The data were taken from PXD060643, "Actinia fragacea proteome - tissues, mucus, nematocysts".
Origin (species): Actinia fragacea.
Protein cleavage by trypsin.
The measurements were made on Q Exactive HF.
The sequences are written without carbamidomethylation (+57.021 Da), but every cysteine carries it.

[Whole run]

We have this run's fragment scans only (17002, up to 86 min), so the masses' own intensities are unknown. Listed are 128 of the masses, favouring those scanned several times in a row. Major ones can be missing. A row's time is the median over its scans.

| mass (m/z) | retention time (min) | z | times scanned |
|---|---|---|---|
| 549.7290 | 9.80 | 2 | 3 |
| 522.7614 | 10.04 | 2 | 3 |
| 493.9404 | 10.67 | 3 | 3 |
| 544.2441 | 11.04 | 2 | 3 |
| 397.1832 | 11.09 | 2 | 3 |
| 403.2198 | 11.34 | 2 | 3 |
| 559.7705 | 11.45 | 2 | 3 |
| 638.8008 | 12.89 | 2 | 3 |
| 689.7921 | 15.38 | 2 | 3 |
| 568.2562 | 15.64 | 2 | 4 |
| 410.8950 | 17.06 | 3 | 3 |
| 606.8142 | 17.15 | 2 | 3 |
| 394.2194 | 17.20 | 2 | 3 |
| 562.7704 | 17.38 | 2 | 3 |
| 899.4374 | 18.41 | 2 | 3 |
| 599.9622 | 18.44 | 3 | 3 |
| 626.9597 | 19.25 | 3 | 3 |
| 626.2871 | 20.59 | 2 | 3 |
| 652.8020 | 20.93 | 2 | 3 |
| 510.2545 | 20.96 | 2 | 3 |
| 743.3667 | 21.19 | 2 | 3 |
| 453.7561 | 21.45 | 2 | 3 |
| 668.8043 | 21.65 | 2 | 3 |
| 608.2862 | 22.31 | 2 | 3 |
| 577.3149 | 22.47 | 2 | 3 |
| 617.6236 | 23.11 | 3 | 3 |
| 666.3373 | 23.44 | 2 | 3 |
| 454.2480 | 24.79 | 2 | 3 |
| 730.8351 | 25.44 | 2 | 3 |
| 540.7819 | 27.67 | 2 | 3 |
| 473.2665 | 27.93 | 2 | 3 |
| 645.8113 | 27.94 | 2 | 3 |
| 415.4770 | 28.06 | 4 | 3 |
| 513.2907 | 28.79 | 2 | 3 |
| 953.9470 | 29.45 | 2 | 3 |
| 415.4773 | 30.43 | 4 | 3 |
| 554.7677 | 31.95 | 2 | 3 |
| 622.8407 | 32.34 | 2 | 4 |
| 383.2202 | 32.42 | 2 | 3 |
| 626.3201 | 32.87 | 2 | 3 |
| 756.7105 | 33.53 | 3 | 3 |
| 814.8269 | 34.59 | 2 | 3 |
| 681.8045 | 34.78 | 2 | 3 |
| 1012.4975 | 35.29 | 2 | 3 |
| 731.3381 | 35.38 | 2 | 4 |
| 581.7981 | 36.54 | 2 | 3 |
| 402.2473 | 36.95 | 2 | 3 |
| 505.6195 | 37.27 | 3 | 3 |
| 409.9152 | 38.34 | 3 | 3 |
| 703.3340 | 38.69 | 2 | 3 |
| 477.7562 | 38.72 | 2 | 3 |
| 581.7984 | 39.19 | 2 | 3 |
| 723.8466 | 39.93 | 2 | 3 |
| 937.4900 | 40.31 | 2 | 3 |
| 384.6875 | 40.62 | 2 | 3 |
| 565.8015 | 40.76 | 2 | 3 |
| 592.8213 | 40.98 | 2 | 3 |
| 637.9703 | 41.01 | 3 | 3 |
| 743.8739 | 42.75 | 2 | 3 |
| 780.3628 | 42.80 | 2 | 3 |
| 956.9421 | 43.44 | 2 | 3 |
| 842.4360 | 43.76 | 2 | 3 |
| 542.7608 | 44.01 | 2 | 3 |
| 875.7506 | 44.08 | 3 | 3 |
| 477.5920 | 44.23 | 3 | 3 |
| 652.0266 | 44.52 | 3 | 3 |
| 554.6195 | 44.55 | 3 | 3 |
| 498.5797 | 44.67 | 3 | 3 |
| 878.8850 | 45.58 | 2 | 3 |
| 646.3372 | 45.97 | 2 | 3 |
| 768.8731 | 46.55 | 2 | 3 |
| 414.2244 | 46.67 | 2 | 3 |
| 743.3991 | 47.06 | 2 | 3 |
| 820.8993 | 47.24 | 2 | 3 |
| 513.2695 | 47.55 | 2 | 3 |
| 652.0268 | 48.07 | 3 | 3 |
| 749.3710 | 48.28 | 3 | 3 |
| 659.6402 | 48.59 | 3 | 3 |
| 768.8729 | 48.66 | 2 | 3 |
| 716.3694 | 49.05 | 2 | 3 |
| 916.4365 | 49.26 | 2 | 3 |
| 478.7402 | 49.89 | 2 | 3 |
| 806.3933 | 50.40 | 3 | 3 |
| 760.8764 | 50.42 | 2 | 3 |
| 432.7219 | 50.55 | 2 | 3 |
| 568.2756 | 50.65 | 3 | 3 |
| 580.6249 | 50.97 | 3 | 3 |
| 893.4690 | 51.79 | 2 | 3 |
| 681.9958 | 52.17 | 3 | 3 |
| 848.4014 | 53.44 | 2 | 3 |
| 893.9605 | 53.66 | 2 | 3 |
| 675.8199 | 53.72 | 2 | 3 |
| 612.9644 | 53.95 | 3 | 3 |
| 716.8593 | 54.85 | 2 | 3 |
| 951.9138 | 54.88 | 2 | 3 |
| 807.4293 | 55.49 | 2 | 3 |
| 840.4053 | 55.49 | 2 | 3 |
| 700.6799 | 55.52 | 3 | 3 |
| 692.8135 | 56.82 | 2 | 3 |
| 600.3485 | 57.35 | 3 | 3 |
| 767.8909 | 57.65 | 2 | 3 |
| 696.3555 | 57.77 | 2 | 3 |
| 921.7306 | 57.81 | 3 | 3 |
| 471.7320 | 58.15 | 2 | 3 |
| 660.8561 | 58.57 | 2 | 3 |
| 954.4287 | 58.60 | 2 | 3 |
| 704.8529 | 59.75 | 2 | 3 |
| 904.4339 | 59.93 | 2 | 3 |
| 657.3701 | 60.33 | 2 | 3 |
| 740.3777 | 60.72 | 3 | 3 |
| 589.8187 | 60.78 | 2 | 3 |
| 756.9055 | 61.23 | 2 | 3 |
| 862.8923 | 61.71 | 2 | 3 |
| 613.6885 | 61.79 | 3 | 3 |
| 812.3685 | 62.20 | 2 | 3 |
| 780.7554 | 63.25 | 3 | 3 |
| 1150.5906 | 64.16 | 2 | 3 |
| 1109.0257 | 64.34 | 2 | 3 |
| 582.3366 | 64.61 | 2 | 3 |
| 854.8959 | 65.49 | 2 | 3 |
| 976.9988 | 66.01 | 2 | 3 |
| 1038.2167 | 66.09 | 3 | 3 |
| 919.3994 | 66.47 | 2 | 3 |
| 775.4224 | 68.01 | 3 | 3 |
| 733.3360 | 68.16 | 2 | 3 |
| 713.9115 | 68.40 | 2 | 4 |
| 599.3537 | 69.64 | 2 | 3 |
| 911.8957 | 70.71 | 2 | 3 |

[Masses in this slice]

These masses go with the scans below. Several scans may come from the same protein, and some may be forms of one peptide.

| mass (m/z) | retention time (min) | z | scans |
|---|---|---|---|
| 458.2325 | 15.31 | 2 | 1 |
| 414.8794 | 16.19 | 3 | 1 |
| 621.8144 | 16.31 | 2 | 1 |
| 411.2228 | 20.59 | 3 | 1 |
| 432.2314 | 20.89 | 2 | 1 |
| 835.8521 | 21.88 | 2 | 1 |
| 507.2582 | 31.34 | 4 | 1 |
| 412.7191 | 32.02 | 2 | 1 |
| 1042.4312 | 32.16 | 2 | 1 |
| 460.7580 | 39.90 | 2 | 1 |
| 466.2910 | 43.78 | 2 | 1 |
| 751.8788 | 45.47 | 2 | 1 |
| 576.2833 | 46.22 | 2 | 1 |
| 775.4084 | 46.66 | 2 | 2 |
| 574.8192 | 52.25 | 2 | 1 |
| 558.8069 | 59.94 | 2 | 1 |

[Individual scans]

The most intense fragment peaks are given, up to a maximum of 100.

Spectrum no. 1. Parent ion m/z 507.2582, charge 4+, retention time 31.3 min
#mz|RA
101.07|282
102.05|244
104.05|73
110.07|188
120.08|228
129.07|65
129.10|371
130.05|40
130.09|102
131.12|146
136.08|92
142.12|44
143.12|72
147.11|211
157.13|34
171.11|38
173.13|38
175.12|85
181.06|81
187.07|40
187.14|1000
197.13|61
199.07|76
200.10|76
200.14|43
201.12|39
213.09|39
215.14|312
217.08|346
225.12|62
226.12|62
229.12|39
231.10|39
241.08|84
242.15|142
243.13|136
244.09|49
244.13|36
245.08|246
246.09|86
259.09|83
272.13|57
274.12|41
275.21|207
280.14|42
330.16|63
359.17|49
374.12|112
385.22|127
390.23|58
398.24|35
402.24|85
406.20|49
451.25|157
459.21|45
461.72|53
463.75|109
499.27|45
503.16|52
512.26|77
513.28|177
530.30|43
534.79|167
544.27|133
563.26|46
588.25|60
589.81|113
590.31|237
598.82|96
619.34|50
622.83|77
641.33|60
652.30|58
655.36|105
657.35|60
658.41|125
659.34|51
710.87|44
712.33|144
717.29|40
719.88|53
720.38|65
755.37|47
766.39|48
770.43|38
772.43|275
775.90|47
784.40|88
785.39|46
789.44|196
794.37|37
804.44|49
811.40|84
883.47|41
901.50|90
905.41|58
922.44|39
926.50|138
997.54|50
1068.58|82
Interpretation: not identified

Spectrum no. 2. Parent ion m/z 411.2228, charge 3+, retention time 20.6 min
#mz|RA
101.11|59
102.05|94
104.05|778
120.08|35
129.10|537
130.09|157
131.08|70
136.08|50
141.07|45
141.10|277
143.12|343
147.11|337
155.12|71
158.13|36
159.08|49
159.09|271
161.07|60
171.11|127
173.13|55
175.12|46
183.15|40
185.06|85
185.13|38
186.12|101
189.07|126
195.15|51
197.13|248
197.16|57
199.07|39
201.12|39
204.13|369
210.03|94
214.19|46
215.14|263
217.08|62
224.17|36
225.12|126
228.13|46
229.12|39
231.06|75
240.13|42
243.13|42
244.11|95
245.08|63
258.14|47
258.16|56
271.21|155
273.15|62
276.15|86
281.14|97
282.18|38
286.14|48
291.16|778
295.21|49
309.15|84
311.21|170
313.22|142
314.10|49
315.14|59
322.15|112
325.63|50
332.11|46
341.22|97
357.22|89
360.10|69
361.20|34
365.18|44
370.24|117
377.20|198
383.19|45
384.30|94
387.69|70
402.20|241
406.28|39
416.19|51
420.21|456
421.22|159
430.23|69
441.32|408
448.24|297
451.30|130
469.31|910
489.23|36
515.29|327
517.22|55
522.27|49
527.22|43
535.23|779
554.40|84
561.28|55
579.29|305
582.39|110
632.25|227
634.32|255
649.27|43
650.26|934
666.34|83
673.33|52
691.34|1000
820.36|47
Interpretation: GLLGKLDMCPK
Assignment confidence: long shot
Close rivals: GLLGKDLMCPK [long shot]
The order of two neighbouring residues is in doubt.
Peak labels for the leading candidate:
147.11: y1
535.23: y4
650.26: y5
325.63: y5^2
171.11: b2
341.22: b4
469.31: b5
582.39: b6
129.10: y1-18
130.09: y1-17
517.22: y4-18
632.25: y5-18
522.27: y9-18^2
451.30: b5-18
143.12: a2
313.22: a4
441.32: a5
554.40: a6
101.11: imm(K)
104.05: imm(M)

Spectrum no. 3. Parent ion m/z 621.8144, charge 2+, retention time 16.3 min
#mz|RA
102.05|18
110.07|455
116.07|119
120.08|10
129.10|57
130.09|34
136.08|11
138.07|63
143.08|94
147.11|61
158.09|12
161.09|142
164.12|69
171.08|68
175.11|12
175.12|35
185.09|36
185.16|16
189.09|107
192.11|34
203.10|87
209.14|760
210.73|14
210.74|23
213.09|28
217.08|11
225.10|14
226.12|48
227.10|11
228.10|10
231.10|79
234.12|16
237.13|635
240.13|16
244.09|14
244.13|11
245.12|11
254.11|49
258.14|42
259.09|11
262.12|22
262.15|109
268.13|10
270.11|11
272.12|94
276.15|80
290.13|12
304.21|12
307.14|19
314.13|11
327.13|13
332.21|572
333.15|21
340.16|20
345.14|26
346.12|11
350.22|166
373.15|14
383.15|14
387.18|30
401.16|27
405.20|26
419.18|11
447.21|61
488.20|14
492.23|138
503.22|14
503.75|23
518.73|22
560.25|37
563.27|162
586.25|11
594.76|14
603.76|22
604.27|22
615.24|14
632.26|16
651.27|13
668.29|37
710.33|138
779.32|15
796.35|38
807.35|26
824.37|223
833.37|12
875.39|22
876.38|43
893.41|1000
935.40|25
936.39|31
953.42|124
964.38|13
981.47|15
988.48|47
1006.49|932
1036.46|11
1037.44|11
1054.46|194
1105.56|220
Interpretation: HVLPQNYESR
Assignment confidence: near certain
Peak labels:
175.12: y1
262.15: y2
668.29: y5
796.35: y6
893.41: y7
447.21: y7^2
1006.49: y8
503.75: y8^2
1105.56: y9
237.13: b2
350.22: b3
981.47: b8
158.09: y1-17
245.12: y2-17
651.27: y5-17
779.32: y6-17
875.39: y7-18
876.38: y7-17
988.48: y8-18
332.21: b3-18
209.14: a2
217.08: internal-ES
226.12: internal-PQ
340.16: internal-PQN
503.22: internal-PQNY
632.26: internal-PQNYE
102.05: imm(E)
110.07: imm(H)
136.08: imm(Y)
Probably mixed in: STTENFASEEK (2+, m/z 621.78): y1 147.11, b2 189.09, y2 276.15, b3 290.13, y3 405.20, y4 492.23, y5 563.27, y6 710.33, y7 824.37, y8 953.42, y9 1054.46

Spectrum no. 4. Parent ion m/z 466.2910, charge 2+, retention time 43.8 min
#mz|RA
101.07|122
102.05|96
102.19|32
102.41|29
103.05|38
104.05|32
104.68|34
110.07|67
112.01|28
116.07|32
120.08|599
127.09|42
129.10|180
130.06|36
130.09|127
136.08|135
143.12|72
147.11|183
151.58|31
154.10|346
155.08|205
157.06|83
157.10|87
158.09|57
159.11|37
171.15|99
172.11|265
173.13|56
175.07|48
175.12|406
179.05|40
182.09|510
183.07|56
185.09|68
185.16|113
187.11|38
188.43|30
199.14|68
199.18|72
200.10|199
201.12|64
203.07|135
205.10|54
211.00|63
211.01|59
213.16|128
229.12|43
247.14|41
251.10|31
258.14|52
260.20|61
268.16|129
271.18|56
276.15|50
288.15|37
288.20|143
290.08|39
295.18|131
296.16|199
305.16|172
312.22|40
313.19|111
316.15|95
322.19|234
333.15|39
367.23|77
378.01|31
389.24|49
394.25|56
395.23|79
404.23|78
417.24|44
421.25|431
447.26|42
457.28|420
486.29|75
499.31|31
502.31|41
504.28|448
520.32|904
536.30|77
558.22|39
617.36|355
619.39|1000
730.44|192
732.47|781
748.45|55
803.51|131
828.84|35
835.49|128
Interpretation: QAIVVVFR
Assignment confidence: near certain
Peak labels:
175.12: y1
322.19: y2
421.25: y3
520.32: y4
619.39: y5
732.47: y6
803.51: y7
200.10: b2
313.19: b3
158.09: y1-17
305.16: y2-17
404.23: y3-17
182.09: b2-18
183.07: b2-17
295.18: b3-18
296.16: b3-17
394.25: b4-18
395.23: b4-17
101.07: a1
172.11: a2
457.28: precursor-18^2
171.15: internal-VV-28
185.16: internal-IV-28
199.14: internal-VV
213.16: internal-IV
247.14: internal-VF
312.22: internal-IVV
120.08: imm(F)

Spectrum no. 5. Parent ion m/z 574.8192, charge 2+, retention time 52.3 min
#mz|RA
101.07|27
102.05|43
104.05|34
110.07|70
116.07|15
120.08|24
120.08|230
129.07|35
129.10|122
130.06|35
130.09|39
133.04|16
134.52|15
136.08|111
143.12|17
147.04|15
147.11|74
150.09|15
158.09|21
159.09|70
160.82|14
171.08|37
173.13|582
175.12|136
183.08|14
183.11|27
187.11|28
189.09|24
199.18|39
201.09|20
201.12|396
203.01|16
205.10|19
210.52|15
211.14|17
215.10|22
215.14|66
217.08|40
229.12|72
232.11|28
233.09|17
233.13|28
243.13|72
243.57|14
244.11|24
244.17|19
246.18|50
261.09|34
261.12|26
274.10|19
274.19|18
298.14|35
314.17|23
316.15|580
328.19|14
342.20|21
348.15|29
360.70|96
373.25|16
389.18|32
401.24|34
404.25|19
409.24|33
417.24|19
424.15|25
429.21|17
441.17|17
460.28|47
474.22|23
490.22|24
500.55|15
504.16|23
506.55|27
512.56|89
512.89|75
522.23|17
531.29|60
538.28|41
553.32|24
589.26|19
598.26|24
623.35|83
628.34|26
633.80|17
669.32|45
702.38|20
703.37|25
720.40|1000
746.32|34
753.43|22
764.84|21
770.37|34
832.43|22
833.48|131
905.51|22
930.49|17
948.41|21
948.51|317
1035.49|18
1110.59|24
Interpretation: SLDLPYSVVR
Assignment confidence: near certain
Peak labels:
175.12: y1
274.19: y2
373.25: y3
460.28: y4
623.35: y5
720.40: y6
360.70: y6^2
833.48: y7
417.24: y7^2
948.51: y8
201.12: b2
316.15: b3
158.09: y1-17
702.38: y6-18
703.37: y6-17
183.11: b2-18
298.14: b3-18
173.13: a2
187.11: internal-SV
211.14: internal-LP
229.12: internal-LD
233.13: internal-PY-28
261.12: internal-PY
342.20: internal-LDL
348.15: internal-PYS
136.08: imm(Y)

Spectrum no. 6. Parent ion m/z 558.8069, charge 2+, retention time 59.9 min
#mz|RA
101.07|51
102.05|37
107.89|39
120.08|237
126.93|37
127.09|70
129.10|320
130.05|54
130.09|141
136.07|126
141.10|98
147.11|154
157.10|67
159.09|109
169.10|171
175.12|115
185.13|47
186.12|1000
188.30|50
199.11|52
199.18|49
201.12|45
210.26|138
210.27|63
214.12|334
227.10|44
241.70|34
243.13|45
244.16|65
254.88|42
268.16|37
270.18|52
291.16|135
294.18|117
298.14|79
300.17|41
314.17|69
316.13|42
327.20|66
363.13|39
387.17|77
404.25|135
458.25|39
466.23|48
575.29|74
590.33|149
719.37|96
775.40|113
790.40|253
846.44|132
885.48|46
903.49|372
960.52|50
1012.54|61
Interpretation: NVLAEWLGSK
Assignment confidence: near certain
Peak labels:
147.11: y1
291.16: y3
404.25: y4
590.33: y5
719.37: y6
790.40: y7
903.49: y8
214.12: b2
327.20: b3
129.10: y1-18
130.09: y1-17
885.48: y8-18
186.12: a2
185.13: internal-LA
300.17: internal-WL
314.17: internal-LAE
316.13: internal-EW
387.17: internal-AEW
102.05: imm(E)
159.09: imm(W)

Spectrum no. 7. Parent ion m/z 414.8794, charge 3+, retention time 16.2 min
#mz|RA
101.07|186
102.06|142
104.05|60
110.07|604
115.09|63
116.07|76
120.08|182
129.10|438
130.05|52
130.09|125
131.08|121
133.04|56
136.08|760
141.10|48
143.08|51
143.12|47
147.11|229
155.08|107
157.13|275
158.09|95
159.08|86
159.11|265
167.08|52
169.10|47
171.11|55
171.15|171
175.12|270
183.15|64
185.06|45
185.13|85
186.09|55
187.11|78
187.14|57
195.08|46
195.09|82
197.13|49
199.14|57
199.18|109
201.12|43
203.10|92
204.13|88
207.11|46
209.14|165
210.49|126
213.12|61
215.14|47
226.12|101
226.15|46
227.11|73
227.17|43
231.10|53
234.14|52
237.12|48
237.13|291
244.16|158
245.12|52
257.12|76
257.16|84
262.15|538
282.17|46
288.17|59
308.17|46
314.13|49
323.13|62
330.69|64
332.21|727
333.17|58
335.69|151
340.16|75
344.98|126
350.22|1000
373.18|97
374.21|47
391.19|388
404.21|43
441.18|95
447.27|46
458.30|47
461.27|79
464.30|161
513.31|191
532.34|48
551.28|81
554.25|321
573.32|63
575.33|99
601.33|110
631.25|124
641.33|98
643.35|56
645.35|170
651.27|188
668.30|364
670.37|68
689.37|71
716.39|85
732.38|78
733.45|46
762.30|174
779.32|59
Same neutral mass as scan 3, at another charge and at about the same time. The peaks in common include scan 3's b2, b3, y1, y2 and y5.
Interpretation: HVLPQNYESR
Assignment confidence: near certain
Peak labels:
175.12: y1
262.15: y2
391.19: y3
554.25: y4
668.30: y5
237.13: b2
350.22: b3
447.27: b4
575.33: b5
288.17: b5^2
689.37: b6
158.09: y1-17
245.12: y2-17
373.18: y3-18
651.27: y5-17
779.32: y6-17
332.21: b3-18
209.14: a2
226.12: internal-PQ
340.16: internal-PQN
101.07: imm(Q)
102.06: imm(E)
110.07: imm(H)
136.08: imm(Y)

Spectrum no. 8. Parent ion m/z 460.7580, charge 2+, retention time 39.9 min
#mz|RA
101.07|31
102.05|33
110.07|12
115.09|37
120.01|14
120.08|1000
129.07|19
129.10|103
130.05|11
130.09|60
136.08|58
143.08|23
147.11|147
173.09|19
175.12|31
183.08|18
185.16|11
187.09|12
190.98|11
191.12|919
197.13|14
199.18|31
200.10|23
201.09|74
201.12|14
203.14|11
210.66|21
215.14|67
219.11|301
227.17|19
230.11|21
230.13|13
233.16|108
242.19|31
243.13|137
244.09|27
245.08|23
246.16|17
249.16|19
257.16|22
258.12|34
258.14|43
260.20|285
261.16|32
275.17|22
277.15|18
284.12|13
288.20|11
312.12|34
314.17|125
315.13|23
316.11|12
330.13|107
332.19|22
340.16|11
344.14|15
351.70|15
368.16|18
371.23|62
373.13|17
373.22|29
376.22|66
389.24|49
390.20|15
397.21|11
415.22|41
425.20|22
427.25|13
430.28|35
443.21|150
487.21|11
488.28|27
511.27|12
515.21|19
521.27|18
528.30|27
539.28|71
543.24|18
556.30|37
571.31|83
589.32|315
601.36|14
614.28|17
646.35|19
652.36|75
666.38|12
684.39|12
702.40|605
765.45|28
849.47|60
Interpretation: not identified

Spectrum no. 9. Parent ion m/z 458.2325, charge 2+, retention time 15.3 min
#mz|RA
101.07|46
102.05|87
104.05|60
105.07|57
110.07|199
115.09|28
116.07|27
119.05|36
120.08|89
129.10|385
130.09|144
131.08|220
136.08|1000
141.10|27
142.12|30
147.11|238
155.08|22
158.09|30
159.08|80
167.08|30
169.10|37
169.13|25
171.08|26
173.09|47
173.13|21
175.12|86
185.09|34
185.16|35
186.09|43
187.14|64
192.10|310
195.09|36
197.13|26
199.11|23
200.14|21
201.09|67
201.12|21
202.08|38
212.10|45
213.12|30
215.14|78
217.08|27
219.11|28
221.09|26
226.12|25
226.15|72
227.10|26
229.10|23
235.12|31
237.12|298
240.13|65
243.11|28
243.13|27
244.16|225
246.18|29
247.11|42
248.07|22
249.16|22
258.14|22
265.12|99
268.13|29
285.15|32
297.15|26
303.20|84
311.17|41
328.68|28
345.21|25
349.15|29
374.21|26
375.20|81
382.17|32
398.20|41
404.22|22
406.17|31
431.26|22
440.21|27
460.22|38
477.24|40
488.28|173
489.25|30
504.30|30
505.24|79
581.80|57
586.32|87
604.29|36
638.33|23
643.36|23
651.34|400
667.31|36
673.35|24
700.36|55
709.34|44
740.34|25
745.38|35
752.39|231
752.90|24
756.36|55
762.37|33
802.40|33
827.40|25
Interpretation: YTYGQGVK
Assignment confidence: near certain
Peak labels:
147.11: y1
246.18: y2
303.20: y3
431.26: y4
488.28: y5
651.34: y6
752.39: y7
265.12: b2
129.10: y1-18
130.09: y1-17
247.11: b2-18
237.12: a2
243.11: internal-GQG
285.15: internal-QGV
349.15: internal-YGQ
406.17: internal-YGQG
101.07: imm(Q)
136.08: imm(Y)

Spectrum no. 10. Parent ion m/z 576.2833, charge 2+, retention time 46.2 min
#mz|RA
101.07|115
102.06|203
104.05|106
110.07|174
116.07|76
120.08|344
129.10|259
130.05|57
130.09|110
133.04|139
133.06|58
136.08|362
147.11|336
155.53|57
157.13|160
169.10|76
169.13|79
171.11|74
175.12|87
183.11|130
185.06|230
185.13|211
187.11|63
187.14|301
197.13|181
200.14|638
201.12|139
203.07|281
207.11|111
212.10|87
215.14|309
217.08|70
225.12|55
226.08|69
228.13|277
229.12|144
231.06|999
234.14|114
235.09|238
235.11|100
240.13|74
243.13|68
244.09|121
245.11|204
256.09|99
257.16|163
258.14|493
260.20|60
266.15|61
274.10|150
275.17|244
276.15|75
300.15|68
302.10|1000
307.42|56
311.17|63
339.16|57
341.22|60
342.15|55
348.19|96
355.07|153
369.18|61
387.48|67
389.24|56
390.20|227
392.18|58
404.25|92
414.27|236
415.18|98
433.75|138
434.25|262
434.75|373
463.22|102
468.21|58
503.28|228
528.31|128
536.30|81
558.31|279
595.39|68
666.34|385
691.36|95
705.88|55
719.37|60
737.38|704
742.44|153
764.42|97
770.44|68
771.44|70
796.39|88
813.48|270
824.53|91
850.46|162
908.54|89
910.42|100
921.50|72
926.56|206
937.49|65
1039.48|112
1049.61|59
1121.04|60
Interpretation: DDALAYLDQK
Assignment confidence: near certain
Peak labels:
147.11: y1
275.17: y2
390.20: y3
503.28: y4
666.34: y5
737.38: y6
850.46: y7
921.50: y8
231.06: b2
302.10: b3
415.18: b4
129.10: y1-18
130.09: y1-17
257.16: y2-18
258.14: y2-17
719.37: y6-18
468.21: b5-18
203.07: a2
274.10: a3
300.15: internal-DAL
348.19: internal-LAY
392.18: internal-YLD
463.22: internal-AYLD
101.07: imm(Q)
136.08: imm(Y)

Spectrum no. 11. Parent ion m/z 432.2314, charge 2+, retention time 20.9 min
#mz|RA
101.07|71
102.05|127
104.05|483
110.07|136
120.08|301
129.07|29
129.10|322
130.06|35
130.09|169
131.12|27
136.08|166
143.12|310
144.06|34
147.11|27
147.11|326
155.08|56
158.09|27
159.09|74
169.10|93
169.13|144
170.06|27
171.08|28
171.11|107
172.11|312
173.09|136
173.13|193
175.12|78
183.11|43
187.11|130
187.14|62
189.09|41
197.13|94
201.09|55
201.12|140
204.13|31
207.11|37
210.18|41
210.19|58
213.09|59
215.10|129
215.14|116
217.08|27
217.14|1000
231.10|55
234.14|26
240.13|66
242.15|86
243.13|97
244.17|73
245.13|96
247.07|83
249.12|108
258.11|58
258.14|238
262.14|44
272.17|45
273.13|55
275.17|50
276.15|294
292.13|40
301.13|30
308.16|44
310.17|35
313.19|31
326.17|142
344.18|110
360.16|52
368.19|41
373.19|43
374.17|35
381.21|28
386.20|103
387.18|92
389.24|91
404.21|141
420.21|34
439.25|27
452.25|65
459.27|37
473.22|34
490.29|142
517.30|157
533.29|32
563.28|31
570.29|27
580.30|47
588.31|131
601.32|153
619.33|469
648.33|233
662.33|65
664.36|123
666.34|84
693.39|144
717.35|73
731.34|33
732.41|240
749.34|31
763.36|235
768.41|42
Interpretation: not identified

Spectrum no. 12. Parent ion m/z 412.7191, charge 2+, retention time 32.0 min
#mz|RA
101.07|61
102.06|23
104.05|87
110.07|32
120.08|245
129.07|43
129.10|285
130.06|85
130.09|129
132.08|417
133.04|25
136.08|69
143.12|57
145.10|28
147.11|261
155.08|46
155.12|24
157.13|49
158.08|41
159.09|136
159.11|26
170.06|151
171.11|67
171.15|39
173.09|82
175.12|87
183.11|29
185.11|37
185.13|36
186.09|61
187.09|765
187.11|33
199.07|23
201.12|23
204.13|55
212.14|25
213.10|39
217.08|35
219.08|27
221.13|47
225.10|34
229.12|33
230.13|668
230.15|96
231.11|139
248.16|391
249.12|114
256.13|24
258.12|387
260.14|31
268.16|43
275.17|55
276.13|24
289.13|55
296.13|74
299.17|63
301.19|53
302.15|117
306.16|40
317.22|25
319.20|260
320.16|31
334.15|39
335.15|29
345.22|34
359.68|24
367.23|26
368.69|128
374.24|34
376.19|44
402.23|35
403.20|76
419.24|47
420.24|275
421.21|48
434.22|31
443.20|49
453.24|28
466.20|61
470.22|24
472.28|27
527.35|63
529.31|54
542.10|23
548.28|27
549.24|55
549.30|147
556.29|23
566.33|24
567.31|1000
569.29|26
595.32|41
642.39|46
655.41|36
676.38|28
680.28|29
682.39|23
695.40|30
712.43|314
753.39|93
Interpretation: AWFTATK
Assignment confidence: near certain
Peak labels:
147.11: y1
248.16: y2
319.20: y3
420.24: y4
567.31: y5
753.39: y6
258.12: b2
129.10: y1-18
130.09: y1-17
230.15: y2-18
301.19: y3-18
402.23: y4-18
549.30: y5-18
368.69: y6-17^2
230.13: a2
145.10: internal-TA-28
155.08: internal-TA-18
173.09: internal-TA
221.13: internal-FT-28
231.11: internal-FT-18
249.12: internal-FT
302.15: internal-FTA-18
306.16: internal-WF-28
320.16: internal-FTA
334.15: internal-WF
421.21: internal-FTAT
120.08: imm(F)
159.09: imm(W)

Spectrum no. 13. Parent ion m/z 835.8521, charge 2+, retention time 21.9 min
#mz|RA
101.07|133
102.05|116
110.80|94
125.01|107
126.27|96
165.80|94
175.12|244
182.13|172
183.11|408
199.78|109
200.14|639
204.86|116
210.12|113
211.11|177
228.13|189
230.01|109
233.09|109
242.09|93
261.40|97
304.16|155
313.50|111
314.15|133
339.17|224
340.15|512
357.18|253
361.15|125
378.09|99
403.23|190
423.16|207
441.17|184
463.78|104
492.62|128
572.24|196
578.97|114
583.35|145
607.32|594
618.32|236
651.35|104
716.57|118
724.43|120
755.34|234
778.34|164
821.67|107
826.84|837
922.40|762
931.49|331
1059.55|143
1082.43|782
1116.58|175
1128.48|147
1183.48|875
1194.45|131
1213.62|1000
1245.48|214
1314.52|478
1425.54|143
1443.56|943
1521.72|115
Interpretation: QVEMTCSGCSGAVER
Assignment confidence: near certain
Peak labels:
175.12: y1
304.16: y2
403.23: y3
618.32: y6
778.34: y7
922.40: y9
1082.43: y10
1183.48: y11
1314.52: y12
1443.56: y13
228.13: b2
357.18: b3
1425.54: y13-18
210.12: b2-18
211.11: b2-17
339.17: b3-18
340.15: b3-17
572.24: b5-17
101.07: a1
200.14: a2
826.84: precursor-18^2
233.09: internal-MT
102.05: imm(E)

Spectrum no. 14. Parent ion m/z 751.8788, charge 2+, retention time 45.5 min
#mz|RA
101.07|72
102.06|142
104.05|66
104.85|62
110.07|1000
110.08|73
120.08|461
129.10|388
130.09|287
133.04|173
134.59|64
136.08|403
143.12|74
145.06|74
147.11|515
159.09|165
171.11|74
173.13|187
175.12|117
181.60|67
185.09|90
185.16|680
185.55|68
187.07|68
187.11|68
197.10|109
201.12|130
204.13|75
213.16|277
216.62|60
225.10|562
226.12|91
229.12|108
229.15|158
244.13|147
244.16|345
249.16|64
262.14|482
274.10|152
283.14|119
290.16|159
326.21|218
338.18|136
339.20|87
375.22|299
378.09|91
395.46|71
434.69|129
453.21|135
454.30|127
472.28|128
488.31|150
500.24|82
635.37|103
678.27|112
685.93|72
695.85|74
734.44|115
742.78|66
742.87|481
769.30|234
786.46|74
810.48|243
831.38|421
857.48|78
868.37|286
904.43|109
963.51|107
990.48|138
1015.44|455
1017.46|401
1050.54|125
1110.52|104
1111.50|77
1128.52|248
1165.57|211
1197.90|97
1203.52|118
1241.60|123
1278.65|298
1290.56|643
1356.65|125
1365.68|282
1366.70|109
Interpretation: HSLDSNDVFILDK
Assignment confidence: near certain
Peak labels:
147.11: y1
262.14: y2
375.22: y3
488.31: y4
635.37: y5
734.44: y6
963.51: y8
1050.54: y9
1165.57: y10
1278.65: y11
1365.68: y12
225.10: b2
338.18: b3
453.21: b4
769.30: b7
868.37: b8
434.69: b8^2
1015.44: b9
1128.52: b10
1241.60: b11
1356.65: b12
129.10: y1-18
130.09: y1-17
244.13: y2-18
1110.52: b10-18
1111.50: b10-17
197.10: a2
742.87: precursor-18^2
173.13: internal-SL-28
201.12: internal-SL
229.12: internal-LD
110.07: imm(H)
120.08: imm(F)

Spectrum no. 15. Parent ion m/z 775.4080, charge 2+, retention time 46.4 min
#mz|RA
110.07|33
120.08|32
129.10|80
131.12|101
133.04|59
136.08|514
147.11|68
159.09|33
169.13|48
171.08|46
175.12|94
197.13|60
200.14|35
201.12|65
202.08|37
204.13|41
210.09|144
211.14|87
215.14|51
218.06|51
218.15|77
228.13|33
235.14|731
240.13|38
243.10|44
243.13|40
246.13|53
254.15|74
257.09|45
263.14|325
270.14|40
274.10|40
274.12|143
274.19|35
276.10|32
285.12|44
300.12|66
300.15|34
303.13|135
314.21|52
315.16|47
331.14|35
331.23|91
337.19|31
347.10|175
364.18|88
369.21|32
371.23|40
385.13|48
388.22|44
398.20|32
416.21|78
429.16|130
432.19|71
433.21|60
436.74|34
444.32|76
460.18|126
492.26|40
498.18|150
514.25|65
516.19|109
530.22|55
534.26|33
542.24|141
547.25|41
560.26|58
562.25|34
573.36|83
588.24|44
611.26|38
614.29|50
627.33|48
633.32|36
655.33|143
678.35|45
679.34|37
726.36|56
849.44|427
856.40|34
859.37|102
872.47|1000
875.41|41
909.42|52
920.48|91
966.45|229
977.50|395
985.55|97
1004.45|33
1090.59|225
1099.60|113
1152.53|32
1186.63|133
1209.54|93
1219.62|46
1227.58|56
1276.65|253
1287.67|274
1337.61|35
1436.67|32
Interpretation: YVTSNLPSDEILAK
Assignment confidence: near certain
Peak labels:
147.11: y1
218.15: y2
331.23: y3
444.32: y4
573.36: y5
872.47: y8
436.74: y8^2
985.55: y9
1099.60: y10
1186.63: y11
1287.67: y12
263.14: b2
364.18: b3
678.35: b6
129.10: y1-18
200.14: y2-18
201.12: y2-17
314.21: y3-17
433.21: b4-18
547.25: b5-18
235.14: a2
285.12: internal-TSN-18
300.12: internal-PSD
303.13: internal-TSN
315.16: internal-SNL
416.21: internal-TSNL
429.16: internal-PSDE
542.24: internal-PSDEI
655.33: internal-PSDEIL
136.08: imm(Y)

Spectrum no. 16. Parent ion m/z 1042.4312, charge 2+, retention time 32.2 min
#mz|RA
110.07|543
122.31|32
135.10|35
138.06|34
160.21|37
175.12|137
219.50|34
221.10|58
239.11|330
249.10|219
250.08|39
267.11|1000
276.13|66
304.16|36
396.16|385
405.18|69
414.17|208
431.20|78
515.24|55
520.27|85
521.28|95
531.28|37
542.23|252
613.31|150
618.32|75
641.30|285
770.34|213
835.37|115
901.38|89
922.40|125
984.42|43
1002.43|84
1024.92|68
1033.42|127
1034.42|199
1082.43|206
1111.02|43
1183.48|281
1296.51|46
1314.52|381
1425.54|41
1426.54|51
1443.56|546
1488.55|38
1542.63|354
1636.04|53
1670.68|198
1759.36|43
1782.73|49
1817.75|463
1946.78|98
Compared with scan 13, the neutral mass is about 413.16 Da heavier. Shared peaks include that scan's y1, y2, y6, y9, y10, y11, y12 and y13. Moved by the same mass: scan 13's b2 to 641.30 (b5 here), b3 to 770.34 (b6 here).
Interpretation: HEFQVEMTCSGCSGAVER
Assignment confidence: near certain
Peak labels:
175.12: y1
304.16: y2
531.28: y5
618.32: y6
835.37: y8
922.40: y9
1082.43: y10
1183.48: y11
1314.52: y12
1443.56: y13
1542.63: y14
1670.68: y15
1817.75: y16
1946.78: y17
267.11: b2
414.17: b3
542.23: b4
641.30: b5
770.34: b6
901.38: b7
1002.43: b8
1296.51: y12-18
1425.54: y13-18
1426.54: y13-17
249.10: b2-18
396.16: b3-18
984.42: b8-18
239.11: a2
613.31: a5
1033.42: precursor-18^2
276.13: internal-FQ
405.18: internal-EFQ
110.07: imm(H)

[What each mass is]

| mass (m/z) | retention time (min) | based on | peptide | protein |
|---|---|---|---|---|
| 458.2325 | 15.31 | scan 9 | YTYGQGVK | CD109 antigen (A0A6P8I7L3) |
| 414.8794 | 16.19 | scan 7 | HVLPQNYESR | Gelsolin-like protein 1 (A0A6P8IA26) |
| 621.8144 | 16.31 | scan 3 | HVLPQNYESR | Gelsolin-like protein 1 (A0A6P8IA26) |
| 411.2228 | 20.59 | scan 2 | GLLGKLDMCPK (only a guess) | - |
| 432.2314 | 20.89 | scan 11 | unknown | - |
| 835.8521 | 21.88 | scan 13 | QVEMTCSGCSGAVER | Copper transport protein ATOX1 (A0A6P8J5W7) |
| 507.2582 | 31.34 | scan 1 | unknown | - |
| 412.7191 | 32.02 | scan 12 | AWFTATK | CD109 antigen (A0A6P8I7L3) |
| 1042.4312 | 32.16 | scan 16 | HEFQVEMTCSGCSGAVER | Copper transport protein ATOX1 (A0A6P8J5W7) |
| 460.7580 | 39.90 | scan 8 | unknown | - |
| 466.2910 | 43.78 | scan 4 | QAIVVVFR | Amine oxidase (A0A6P8IRY0) |
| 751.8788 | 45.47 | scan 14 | HSLDSNDVFILDK | Gelsolin-like protein 1 (A0A6P8IA26) |
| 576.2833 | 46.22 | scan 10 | DDALAYLDQK | Amine oxidase (A0A6P8IRY0) |
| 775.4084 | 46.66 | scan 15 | YVTSNLPSDEILAK | Copper transport protein ATOX1 (A0A6P8J5W7) |
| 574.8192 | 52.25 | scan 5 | SLDLPYSVVR | CD109 antigen (A0A6P8I7L3) |
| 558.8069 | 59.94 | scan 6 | NVLAEWLGSK | 2,3-bisphosphoglycerate-independent phosphoglycerate mutase (A0A6P8IKM3) |

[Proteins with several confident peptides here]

- Scans 3, 7 and 14: 2 peptides of Gelsolin-like protein 1 (LOC116300248, A0A6P8IA26, Actinia tenebrosa). These scans cover residues 159-168 and 190-202 of its 366 residues.
- Scans 4 and 10: 2 peptides of Amine oxidase (LOC116304326, A0A6P8IRY0, Actinia tenebrosa). These scans cover residues 112-121 and 129-136 of its 313 residues.
- Scans 5, 9 and 12: 3 peptides of CD109 antigen (LOC116299474, A0A6P8I7L3, Actinia tenebrosa). These scans cover residues 250-257, 440-446 and 773-782 of its 1492 residues.
- Scans 13, 15 and 16: 3 peptides of Copper transport protein ATOX1 (LOC116308773, A0A6P8J5W7, Actinia tenebrosa). These scans cover residues 5-22 and 43-56 of its 70 residues.